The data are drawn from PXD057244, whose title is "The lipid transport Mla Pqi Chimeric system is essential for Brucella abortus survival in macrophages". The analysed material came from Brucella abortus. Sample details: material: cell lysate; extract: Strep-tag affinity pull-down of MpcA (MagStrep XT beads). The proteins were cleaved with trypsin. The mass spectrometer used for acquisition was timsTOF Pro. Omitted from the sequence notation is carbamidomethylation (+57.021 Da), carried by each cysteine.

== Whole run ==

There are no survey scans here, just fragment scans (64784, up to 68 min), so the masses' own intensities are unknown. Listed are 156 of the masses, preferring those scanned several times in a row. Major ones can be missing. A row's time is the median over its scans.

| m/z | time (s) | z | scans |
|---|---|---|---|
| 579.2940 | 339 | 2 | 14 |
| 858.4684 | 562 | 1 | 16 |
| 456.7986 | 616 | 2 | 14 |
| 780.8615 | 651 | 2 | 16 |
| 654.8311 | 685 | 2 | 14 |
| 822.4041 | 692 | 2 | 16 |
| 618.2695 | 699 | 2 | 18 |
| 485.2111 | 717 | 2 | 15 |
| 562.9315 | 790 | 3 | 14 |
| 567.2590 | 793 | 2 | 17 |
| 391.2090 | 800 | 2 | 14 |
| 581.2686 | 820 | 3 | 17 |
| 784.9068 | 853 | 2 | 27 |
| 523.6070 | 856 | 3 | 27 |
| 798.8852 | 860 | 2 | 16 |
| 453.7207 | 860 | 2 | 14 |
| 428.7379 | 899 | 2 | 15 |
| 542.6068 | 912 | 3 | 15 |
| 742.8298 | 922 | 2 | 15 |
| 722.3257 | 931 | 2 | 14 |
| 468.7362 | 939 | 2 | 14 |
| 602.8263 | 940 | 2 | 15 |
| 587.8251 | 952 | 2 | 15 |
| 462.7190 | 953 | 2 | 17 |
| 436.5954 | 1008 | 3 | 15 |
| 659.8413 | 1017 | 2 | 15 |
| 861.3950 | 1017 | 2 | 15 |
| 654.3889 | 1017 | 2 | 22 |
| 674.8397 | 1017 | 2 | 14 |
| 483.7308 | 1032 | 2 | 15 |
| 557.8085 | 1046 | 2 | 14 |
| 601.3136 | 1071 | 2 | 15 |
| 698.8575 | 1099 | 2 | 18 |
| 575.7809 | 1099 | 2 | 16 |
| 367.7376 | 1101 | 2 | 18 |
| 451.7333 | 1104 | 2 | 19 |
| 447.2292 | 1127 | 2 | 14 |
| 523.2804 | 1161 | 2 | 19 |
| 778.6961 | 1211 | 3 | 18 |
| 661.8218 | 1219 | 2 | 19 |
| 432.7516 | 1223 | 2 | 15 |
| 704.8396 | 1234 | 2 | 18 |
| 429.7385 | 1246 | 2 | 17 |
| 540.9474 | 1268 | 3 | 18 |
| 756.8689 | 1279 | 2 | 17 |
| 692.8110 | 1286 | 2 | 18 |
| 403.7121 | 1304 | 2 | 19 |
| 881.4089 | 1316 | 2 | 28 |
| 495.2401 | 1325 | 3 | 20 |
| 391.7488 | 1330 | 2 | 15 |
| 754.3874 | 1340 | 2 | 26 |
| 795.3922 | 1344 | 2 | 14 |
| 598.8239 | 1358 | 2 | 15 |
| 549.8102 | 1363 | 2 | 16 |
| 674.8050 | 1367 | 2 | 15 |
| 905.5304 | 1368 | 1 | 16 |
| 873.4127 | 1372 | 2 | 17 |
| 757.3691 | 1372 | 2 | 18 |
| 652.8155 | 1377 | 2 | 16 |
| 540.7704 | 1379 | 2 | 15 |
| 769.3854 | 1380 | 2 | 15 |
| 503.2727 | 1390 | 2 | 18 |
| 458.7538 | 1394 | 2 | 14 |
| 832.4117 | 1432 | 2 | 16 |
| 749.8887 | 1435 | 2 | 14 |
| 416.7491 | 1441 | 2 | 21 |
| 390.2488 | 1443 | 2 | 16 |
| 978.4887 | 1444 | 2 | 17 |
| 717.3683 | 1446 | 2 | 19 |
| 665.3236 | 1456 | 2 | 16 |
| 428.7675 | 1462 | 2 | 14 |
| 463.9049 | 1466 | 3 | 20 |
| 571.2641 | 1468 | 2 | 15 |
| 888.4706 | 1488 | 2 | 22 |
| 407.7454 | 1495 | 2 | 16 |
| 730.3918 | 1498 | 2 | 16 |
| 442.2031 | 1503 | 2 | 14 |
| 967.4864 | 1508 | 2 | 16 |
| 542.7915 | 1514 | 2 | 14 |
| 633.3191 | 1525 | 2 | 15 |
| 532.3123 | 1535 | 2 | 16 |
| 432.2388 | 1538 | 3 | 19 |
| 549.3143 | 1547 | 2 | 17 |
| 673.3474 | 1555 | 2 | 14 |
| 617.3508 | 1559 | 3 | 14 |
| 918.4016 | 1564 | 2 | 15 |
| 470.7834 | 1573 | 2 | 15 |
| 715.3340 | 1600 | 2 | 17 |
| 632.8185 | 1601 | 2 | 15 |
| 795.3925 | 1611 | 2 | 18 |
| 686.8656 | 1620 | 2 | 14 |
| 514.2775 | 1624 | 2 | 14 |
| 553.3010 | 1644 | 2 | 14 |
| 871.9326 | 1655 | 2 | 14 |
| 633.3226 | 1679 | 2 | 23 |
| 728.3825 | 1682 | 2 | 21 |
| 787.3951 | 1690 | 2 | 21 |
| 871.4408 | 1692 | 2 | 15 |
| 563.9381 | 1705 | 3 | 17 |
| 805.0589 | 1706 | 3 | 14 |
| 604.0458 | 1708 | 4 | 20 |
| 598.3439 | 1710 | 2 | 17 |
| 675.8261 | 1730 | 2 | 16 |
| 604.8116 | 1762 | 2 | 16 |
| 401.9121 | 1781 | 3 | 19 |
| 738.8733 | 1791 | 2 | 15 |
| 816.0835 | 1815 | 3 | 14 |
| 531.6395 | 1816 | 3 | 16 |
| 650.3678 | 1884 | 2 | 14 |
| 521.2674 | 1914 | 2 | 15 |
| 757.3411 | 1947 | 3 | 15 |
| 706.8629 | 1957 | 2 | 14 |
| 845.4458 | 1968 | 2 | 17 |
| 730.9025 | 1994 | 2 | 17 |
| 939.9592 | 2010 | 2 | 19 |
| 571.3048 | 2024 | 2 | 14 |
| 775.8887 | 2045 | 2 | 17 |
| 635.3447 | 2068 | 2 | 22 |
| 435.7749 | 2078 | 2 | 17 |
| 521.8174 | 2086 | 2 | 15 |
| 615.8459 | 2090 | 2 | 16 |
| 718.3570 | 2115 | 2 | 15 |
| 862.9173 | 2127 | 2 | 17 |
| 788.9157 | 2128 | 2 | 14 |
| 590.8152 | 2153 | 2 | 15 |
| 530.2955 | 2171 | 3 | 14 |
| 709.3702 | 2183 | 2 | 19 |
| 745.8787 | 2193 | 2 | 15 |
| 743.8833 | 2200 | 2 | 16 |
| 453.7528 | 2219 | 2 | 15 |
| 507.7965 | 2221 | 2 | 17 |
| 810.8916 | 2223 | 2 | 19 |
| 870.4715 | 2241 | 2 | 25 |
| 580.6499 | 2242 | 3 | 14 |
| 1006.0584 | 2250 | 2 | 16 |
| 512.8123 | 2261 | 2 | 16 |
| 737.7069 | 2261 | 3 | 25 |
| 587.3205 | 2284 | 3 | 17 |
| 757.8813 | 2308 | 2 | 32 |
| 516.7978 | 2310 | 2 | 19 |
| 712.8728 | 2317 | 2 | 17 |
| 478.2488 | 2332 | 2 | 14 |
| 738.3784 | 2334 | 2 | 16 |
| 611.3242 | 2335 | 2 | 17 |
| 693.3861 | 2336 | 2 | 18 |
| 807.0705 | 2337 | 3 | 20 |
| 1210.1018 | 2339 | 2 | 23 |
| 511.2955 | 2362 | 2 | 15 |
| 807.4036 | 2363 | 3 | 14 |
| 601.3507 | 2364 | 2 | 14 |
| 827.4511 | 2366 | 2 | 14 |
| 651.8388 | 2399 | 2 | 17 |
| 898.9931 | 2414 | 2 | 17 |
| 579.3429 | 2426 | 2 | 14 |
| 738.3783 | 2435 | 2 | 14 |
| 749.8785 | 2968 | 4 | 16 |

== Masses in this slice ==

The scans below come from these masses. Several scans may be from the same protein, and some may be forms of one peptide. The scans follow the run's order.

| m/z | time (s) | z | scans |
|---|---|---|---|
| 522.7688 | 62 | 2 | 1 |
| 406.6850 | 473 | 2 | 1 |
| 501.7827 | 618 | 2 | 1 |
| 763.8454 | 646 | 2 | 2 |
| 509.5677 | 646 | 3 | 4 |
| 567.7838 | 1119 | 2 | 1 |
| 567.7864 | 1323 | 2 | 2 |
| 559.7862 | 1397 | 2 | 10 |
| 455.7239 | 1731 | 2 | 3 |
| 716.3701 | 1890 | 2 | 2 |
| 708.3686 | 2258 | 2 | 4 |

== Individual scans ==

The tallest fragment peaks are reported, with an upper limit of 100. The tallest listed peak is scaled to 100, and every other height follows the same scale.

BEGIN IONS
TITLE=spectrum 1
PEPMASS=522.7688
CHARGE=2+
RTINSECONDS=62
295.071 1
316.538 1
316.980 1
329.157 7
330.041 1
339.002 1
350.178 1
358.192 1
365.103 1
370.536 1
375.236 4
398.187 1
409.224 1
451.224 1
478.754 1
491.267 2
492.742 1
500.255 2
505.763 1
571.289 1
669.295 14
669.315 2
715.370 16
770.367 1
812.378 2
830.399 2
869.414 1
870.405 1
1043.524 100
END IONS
Marked peaks: 375.236 is y3 +VTR, 715.370 is y6 +PQD, 358.192 is y6(2+), 830.399 is y7 +D, 329.157 is b3 +GRD, 669.295 is b6 +PQD, 869.414 is b8 +VT, 812.378 is y7-18, 1043.524 is precursor
Likeliest peptide: GRDPQDVTR isolated at M+1 (likely, 75%); something else (unlikely, 25%)
From: Carboxyl-terminal protease (BruAb1_1816, Q57B53), if the peptide is right

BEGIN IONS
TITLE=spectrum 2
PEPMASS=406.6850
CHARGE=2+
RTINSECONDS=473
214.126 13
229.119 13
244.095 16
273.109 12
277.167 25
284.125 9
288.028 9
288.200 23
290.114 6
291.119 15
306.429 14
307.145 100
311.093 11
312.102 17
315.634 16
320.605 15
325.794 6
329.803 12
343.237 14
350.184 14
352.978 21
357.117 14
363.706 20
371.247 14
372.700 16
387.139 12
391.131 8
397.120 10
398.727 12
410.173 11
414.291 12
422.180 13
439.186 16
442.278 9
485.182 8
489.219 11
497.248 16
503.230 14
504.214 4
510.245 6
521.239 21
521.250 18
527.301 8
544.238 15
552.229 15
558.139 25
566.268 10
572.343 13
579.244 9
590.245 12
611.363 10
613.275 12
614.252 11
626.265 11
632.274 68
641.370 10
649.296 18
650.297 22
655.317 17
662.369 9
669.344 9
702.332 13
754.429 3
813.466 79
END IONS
Marked peaks: no ion series assigned
Likeliest peptide: not identified

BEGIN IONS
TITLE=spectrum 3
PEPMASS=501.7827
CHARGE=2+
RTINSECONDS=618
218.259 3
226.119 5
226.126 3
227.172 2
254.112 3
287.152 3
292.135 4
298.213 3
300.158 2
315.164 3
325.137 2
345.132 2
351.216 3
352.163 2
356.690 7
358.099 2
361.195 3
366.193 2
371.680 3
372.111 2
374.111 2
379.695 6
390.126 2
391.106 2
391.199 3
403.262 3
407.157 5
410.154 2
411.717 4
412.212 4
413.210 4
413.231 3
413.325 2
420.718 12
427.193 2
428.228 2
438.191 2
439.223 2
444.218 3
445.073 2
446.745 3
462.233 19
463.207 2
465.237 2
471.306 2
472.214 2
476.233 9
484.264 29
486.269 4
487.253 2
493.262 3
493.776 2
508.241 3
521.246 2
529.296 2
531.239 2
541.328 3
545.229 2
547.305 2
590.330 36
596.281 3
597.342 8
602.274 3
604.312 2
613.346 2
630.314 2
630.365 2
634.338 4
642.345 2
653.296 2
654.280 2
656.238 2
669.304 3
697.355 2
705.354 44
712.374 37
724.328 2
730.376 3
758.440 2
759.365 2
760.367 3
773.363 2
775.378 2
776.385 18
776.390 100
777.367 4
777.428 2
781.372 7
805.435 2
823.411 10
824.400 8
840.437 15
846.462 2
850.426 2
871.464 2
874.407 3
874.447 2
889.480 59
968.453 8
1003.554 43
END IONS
Marked peaks: 391.199 is y3 +TDR, 462.233 is y4 +A, 590.330 is y5 +K, 705.354 is y6 +D, 776.390 is y7 +A, 889.480 is y8 +L, 227.172 is b2 +IL, 298.213 is b3 +A, 541.328 is b5 +DK, 444.218 is y4-18, 287.152 is y5-17(2+), 759.365 is y7-17, 379.695 is y7-18(2+), 871.464 is y8-18, 493.262 is precursor-17(2+), 300.158 is internal-LAD
Likeliest peptide: ILADKATDR (confident, 99%)
From: Dihydrolipoyl dehydrogenase (lpdA-2, Q57AY0)
Apparently also in the isolation window: YQDIAHTR, 2+, precursor 502.25. Ions: 407.157 is b3, 484.264 is y4, 712.374 is y6, 840.437 is y7

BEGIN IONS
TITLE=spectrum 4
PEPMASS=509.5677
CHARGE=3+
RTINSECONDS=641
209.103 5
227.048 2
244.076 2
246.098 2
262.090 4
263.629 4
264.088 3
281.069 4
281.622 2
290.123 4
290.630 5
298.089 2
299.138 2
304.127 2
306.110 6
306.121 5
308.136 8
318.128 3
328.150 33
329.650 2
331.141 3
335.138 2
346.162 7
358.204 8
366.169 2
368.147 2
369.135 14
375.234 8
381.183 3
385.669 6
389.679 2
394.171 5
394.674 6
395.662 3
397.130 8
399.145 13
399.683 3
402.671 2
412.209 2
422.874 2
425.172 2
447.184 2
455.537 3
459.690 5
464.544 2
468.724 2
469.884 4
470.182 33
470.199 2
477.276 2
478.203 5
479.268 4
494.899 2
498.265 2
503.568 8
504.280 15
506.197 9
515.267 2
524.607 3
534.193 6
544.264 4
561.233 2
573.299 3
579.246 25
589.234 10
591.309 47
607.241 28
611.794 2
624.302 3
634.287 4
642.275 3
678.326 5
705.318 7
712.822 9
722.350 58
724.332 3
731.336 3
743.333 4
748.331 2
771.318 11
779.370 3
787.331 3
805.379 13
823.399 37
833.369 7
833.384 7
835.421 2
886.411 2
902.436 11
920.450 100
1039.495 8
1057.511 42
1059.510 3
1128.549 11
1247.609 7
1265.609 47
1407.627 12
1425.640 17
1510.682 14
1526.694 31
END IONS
Marked peaks: 375.234 is y3 +TVR, 504.280 is y4 +E, 591.309 is y5 +S, 722.350 is y6 +M, 823.399 is y7 +T, 412.209 is y7(2+), 920.450 is y8 +P, 1057.511 is y9 +H, 1128.549 is y10 +A, 1265.609 is y11 +H, 1425.640 is y12 +C, 262.090 is b2 +TC, 399.145 is b3 +H, 470.182 is b4 +A, 607.241 is b5 +H, 304.127 is b5(2+), 358.204 is y3-17, 573.299 is y5-18, 705.318 is y6-17, 805.379 is y7-18, 902.436 is y8-18, 1039.495 is y9-18, 1247.609 is y11-18, 624.302 is y11-18(2+), 1407.627 is y12-18, 244.076 is b2-18, 589.234 is b5-18, 787.331 is b7-18, 394.171 is b7-18(2+), 459.690 is b8-18(2+), 579.246 is a5, 503.568 is precursor-18(3+), 1526.694 is precursor, 209.103 is internal-HA, 318.128 is internal-SET, 346.162 is internal-HAH, 369.135 is internal-CHA, 506.197 is internal-CHAH
Likeliest peptide: TCHAHPTMSETVR (confident, 99%)
From: Dihydrolipoyl dehydrogenase (lpdA-2, Q57AY0)

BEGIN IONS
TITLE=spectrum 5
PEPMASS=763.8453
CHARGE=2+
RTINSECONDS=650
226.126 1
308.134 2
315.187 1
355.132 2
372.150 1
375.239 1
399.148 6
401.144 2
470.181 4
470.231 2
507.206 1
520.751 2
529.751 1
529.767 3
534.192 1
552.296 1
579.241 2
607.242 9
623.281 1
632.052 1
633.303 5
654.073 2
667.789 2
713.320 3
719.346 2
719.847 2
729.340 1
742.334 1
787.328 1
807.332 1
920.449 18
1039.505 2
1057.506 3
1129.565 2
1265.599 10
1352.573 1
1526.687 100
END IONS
Same neutral mass as scan 4, at another charge and at about the same time. Shared peaks include that scan's b3, b4, b5, y3, y8, y9 and y11.
Marked peaks: 375.239 is y3 +TVR, 920.449 is y8, 1057.506 is y9 +H, 1265.599 is y11 +HA, 633.303 is y11(2+), 713.320 is y12(2+) +C, 399.148 is b3 +TCH, 470.181 is b4 +A, 607.242 is b5 +H, 1352.573 is b12, 1039.505 is y9-18, 520.751 is y9-17(2+), 787.328 is b7-18, 667.789 is b12-18(2+), 579.241 is a5, 1526.687 is precursor
Likeliest peptide: TCHAHPTMSETVR (confident, 99%)
From: Dihydrolipoyl dehydrogenase (lpdA-2, Q57AY0)

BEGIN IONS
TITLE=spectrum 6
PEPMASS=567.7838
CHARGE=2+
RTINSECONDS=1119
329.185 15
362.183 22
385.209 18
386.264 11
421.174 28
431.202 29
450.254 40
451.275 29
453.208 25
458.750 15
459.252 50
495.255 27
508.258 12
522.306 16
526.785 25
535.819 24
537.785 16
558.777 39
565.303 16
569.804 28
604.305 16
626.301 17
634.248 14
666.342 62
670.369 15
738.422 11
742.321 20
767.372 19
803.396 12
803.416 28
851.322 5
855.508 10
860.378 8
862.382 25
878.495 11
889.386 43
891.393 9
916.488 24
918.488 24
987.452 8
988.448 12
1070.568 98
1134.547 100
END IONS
Marked peaks: 565.303 is y5, 666.342 is y6 +T, 803.396 is y7 +H, 916.488 is y8 +L, 458.750 is y8(2+), 742.321 is b7, 889.386 is b8 +F, 988.448 is b9 +V, 558.777 is precursor-18(2+), 421.174 is internal-TDGF
Likeliest peptide: AM[Oxidation]LHTDGFVK (confident, 99%)
From: Dihydrolipoyl dehydrogenase (lpdA-2, Q57AY0)

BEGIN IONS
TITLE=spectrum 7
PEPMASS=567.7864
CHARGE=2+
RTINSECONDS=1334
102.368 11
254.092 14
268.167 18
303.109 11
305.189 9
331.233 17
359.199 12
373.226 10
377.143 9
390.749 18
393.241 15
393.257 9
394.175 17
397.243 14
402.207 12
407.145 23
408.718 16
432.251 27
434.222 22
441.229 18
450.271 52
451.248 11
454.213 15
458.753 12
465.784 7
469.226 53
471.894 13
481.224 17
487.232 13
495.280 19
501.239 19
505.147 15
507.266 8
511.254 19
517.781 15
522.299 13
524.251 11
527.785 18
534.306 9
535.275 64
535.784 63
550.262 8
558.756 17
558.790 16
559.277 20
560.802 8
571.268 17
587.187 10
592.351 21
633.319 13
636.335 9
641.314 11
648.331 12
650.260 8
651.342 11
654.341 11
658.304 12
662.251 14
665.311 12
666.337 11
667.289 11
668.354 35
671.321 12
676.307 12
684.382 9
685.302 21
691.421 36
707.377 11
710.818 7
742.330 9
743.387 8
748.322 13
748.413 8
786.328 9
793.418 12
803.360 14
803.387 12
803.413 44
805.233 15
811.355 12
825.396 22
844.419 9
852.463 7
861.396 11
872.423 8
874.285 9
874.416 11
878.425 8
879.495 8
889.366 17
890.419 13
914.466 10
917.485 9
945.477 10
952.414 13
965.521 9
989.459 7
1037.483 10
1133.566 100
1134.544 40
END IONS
The same precursor as scan 6, but 4 min later. Shared peaks include that scan's b7, y6, y7 and y8(2+).
Marked peaks: 393.257 is y3 +FVK, 450.271 is y4 +G, 666.337 is y6 +TD, 803.413 is y7 +H, 402.207 is y7(2+), 458.753 is y8(2+) +L, 469.226 is b4, 685.302 is b6 +TD, 742.330 is b7 +G, 648.331 is y6-18, 268.167 is b3-64, 667.289 is b6-18, 825.396 is b8-64, 441.229 is a4, 558.790 is precursor-18(2+), 559.277 is precursor-17(2+)
Likeliest peptide: AM[Oxidation]LHTDGFVK (probable, 95%)
From: Dihydrolipoyl dehydrogenase (lpdA-2, Q57AY0)

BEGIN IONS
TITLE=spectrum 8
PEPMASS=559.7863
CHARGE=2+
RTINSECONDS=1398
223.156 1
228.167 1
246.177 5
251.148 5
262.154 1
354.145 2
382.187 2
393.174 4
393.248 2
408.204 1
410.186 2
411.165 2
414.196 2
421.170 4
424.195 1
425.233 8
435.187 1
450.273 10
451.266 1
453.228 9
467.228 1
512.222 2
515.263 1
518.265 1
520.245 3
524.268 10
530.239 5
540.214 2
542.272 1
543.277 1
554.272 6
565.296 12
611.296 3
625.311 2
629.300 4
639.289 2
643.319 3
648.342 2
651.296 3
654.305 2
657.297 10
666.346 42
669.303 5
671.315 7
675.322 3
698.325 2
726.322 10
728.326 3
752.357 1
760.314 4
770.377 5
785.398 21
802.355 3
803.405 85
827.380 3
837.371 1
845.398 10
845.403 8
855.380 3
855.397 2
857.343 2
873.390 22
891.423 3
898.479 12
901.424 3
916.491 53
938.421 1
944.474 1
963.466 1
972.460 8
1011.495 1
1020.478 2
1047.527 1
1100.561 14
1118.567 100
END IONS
Relative to scan 6, the neutral mass is about 16.00 Da lighter. Recurring here: scan 6's y5, y6, y7 and y8. Moved by the same mass: that scan's b7 to 726.322, b8 to 873.390, b9 to 972.460.
Marked peaks: 246.177 is y2 +VK, 393.248 is y3 +F, 450.273 is y4 +G, 565.296 is y5 +D, 666.346 is y6 +T, 803.405 is y7 +H, 916.491 is y8 +L, 1047.527 is y9 +M, 524.268 is y9(2+), 453.228 is b4, 554.272 is b5 +T, 669.303 is b6 +D, 726.322 is b7 +G, 873.390 is b8 +F, 972.460 is b9 +V, 648.342 is y6-18, 785.398 is y7-18, 898.479 is y8-18, 515.263 is y9-18(2+), 651.296 is b6-18, 855.380 is b8-18, 425.233 is a4, 698.325 is a7, 845.398 is a8, 1118.567 is precursor, 223.156 is internal-LH-28, 251.148 is internal-LH, 411.165 is internal-HTDG, 421.170 is internal-TDGF, 467.228 is internal-LHTD
Likeliest peptide: AMLHTDGFVK (confident, 99%)
From: Dihydrolipoyl dehydrogenase (lpdA-2, Q57AY0)

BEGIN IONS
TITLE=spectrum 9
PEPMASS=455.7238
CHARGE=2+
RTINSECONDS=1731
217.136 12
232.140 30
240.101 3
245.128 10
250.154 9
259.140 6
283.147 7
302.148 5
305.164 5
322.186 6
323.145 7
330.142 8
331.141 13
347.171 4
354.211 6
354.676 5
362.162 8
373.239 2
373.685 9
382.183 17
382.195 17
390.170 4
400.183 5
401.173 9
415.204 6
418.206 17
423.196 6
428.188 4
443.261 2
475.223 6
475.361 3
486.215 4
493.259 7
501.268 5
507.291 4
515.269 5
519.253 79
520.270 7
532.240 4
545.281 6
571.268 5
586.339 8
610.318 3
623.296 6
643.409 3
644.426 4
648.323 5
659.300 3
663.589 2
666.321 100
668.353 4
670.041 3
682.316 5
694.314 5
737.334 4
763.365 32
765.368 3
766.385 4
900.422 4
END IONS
Marked peaks: 232.140 is y2 +GR, 347.171 is y3 +N[Deamidated], 418.206 is y4 +A, 519.253 is y5 +T, 666.321 is y6 +F, 763.365 is y7 +P, 382.195 is y7(2+), 245.128 is b2 +FP, 330.142 is y3-17, 401.173 is y4-17, 217.136 is a2, 532.240 is internal-PFTAN[Deamidated]
Likeliest peptide: FPFTAN[Deamidated]GR (confident, 99%)
From: Dihydrolipoyl dehydrogenase (lpdA-2, Q57AY0)

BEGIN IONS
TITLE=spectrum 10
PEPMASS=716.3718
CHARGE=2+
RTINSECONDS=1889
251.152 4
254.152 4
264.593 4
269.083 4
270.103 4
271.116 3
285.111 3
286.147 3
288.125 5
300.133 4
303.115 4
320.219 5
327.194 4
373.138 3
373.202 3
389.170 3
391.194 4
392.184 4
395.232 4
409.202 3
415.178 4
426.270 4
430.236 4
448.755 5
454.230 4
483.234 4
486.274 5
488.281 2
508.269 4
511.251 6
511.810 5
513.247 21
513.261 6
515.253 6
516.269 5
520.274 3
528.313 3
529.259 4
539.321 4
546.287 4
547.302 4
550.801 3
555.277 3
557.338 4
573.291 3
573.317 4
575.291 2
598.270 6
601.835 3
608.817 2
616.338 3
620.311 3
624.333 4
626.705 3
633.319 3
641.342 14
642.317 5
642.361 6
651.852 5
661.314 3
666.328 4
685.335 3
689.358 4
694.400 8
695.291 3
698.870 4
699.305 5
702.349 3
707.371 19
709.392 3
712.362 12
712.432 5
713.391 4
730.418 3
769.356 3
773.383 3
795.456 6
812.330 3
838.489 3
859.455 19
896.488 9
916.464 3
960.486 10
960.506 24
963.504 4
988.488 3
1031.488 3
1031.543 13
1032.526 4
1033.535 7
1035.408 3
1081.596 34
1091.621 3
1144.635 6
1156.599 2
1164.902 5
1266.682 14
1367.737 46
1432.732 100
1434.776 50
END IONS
Marked peaks: 303.115 is y2 +HM[Oxidation], 513.247 is y4 +PI, 641.342 is y5 +K, 859.455 is y7 +FA, 430.236 is y7(2+), 960.506 is y8 +T, 1031.543 is y9 +A, 516.269 is y9(2+), 1144.635 is y10 +L, 651.852 is y12(2+) +SA, 288.125 is b3 +ESA, 573.291 is b6 +LAT, 1266.682 is b12, 624.333 is y5-17, 795.456 is y7-64, 454.230 is b5-18, 555.277 is b6-18, 702.349 is b7-18, 773.383 is b8-18, 707.371 is precursor-18(2+)
Likeliest peptide: ESALATFAKPIHM[Oxidation] (confident, 99%)
From: Dihydrolipoyl dehydrogenase (lpdA-2, Q57AY0)

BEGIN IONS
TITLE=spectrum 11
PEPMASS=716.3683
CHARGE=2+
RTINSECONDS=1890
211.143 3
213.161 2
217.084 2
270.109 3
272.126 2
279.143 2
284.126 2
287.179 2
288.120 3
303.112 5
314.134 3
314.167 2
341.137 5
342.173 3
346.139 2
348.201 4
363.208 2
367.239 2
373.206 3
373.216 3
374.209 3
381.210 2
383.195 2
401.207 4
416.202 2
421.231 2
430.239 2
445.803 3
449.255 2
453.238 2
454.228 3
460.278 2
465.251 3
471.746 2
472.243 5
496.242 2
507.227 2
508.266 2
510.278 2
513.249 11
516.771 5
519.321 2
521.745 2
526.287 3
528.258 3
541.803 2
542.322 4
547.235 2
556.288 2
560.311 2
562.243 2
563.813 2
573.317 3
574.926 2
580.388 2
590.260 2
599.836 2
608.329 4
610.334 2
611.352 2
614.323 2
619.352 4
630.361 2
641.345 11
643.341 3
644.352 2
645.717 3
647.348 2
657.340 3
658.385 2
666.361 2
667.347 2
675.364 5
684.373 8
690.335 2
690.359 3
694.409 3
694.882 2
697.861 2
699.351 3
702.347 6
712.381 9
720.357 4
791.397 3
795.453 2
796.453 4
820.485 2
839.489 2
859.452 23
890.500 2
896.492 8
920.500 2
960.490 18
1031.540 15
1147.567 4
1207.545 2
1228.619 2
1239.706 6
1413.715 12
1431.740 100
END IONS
Same precursor as scan 10 and at about the same time. The peaks in common include scan 10's b3, y2, y4, y5, y7, y8 and y9.
Marked peaks: 303.112 is y2 +HM[Oxidation], 416.202 is y3 +I, 513.249 is y4 +P, 641.345 is y5 +K, 712.381 is y6 +A, 859.452 is y7 +F, 960.490 is y8 +T, 1031.540 is y9 +A, 608.329 is y11(2+) +AL, 217.084 is b2 +ES, 288.120 is b3 +A, 401.207 is b4 +L, 472.243 is b5 +A, 720.357 is b7 +TF, 791.397 is b8 +A, 449.255 is y4-64, 795.453 is y7-64, 471.746 is y8-18(2+), 563.813 is y10-18(2+), 643.341 is y12-17(2+), 270.109 is b3-18, 383.195 is b4-18, 454.228 is b5-18, 702.347 is b7-18, 373.206 is a4, 684.373 is precursor-64(2+), 1431.740 is precursor, 348.201 is internal-PIH
Likeliest peptide: ESALATFAKPIHM[Oxidation] (confident, 99%)
From: Dihydrolipoyl dehydrogenase (lpdA-2, Q57AY0)

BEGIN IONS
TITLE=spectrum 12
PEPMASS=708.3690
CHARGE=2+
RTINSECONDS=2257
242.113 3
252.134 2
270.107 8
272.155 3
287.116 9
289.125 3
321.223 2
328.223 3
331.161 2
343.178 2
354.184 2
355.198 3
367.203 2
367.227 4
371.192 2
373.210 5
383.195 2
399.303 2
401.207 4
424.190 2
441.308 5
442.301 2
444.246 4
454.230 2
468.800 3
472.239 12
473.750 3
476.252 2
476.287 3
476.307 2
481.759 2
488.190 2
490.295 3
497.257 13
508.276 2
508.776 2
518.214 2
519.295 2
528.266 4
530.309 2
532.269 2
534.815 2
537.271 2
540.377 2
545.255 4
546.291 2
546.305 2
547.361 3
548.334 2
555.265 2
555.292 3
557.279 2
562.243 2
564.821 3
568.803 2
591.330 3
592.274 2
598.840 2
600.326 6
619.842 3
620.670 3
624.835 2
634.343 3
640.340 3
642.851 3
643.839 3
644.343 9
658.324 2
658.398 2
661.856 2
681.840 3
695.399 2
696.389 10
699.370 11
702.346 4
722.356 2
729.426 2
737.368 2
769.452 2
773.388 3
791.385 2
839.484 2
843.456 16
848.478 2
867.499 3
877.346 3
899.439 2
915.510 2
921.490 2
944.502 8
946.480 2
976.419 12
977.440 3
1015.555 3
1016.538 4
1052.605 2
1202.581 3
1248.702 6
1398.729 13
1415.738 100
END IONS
Relative to scan 11, the neutral mass is about 16.00 Da lighter. Recurring here: scan 11's b4, b5 and b8. Moved by the same mass: scan 11's y2 to 287.116, y4 to 497.257, y6 to 696.389, y7 to 843.456, y8 to 944.502.
Marked peaks: 287.116 is y2 +HM, 497.257 is y4 +PI, 696.389 is y6 +AK, 843.456 is y7 +F, 944.502 is y8 +T, 1015.555 is y9 +A, 508.276 is y9(2+), 564.821 is y10(2+) +L, 600.326 is y11(2+) +A, 643.839 is y12(2+) +S, 401.207 is b4, 472.239 is b5 +A, 791.385 is b8 +TFA, 1016.538 is b10 +KP, 508.776 is b10(2+), 591.330 is y11-18(2+), 270.107 is b3-18, 383.195 is b4-18, 454.230 is b5-18, 702.346 is b7-18, 773.388 is b8-18, 624.835 is b12-18(2+), 373.210 is a4, 444.246 is a5, 699.370 is precursor-18(2+), 1415.738 is precursor
Likeliest peptide: ESALATFAKPIHM (confident, 99%)
From: Dihydrolipoyl dehydrogenase (lpdA-2, Q57AY0)
Apparently also in the isolation window: TILIVDDDEDLR, 2+, precursor 708.86. Ions: 328.223 is b3, 441.308 is b4, 540.377 is b5, 976.419 is y8

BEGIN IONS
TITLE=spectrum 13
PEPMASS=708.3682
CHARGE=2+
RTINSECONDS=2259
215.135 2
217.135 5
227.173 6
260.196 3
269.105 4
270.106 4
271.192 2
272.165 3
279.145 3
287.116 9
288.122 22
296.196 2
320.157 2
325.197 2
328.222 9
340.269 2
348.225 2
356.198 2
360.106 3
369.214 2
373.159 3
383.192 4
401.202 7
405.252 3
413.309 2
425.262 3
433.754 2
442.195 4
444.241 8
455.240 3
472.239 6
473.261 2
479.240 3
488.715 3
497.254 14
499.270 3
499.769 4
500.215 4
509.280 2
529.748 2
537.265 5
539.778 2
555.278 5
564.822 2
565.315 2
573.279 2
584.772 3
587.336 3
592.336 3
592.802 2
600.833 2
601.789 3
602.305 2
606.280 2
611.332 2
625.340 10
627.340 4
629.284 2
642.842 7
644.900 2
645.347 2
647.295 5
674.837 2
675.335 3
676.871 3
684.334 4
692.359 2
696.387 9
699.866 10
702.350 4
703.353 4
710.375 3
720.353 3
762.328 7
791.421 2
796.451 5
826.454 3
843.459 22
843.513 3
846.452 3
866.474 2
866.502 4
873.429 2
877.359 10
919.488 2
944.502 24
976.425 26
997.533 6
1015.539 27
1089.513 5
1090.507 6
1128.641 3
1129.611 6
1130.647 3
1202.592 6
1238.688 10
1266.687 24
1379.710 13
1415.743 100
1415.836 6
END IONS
The same precursor as scan 12 and at about the same time. Recurring here: scan 12's b5, y2, y4, y6, y7, y8, y9 and y10(2+).
Marked peaks: 287.116 is y2 +HM, 497.254 is y4 +PI, 625.340 is y5 +K, 696.387 is y6 +A, 843.459 is y7 +F, 944.502 is y8 +T, 1015.539 is y9 +A, 1128.641 is y10 +L, 564.822 is y10(2+), 288.122 is b3 +ESA, 401.202 is b4 +L, 472.239 is b5 +A, 573.279 is b6 +T, 720.353 is b7 +F, 919.488 is b9 +AK, 1129.611 is b11 +PI, 565.315 is b11(2+), 1266.687 is b12 +H, 269.105 is y2-18, 479.240 is y4-18, 997.533 is y9-18, 499.270 is y9-18(2+), 270.106 is b3-18, 383.192 is b4-18, 555.278 is b6-18, 702.350 is b7-18, 499.769 is b10-18(2+), 692.359 is a7, 1238.688 is a12, 699.866 is precursor-17(2+), 1415.743 is precursor
Likeliest peptide: ESALATFAKPIHM (confident, 99%)
From: Dihydrolipoyl dehydrogenase (lpdA-2, Q57AY0)
Apparently also in the isolation window: TILIVDDDEDLR, 2+, precursor 708.86. Ions: 328.222 is b3, 647.295 is y5, 762.328 is y6, 877.359 is y7, 976.425 is y8, 1202.592 is y10

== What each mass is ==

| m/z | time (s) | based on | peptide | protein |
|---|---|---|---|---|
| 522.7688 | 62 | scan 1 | GRDPQDVTR isolated at M+1 (uncertain) | Carboxyl-terminal protease (Q57B53), if the peptide is right |
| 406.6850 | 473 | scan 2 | no label | - |
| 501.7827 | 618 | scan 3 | ILADKATDR | lpdA-2 |
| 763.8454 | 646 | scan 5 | TCHAHPTMSETVR | lpdA-2 |
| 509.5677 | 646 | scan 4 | TCHAHPTMSETVR | lpdA-2 |
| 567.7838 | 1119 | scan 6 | AM[Oxidation]LHTDGFVK | lpdA-2 |
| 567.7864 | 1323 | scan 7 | AM[Oxidation]LHTDGFVK | lpdA-2 |
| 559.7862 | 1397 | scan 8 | AMLHTDGFVK | lpdA-2 |
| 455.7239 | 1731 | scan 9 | FPFTAN[Deamidated]GR | lpdA-2 |
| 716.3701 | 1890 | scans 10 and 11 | ESALATFAKPIHM[Oxidation] | lpdA-2 |
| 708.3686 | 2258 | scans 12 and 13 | ESALATFAKPIHM | lpdA-2 |

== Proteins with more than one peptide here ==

- Scans 3, 4, 5, 6, 7, 8, 9, 10, 11, 12 and 13: 5 peptides of Dihydrolipoyl dehydrogenase (lpdA-2, Q57AY0). These scans cover residues 380-387, 390-408 and 442-467 of its 467 residues.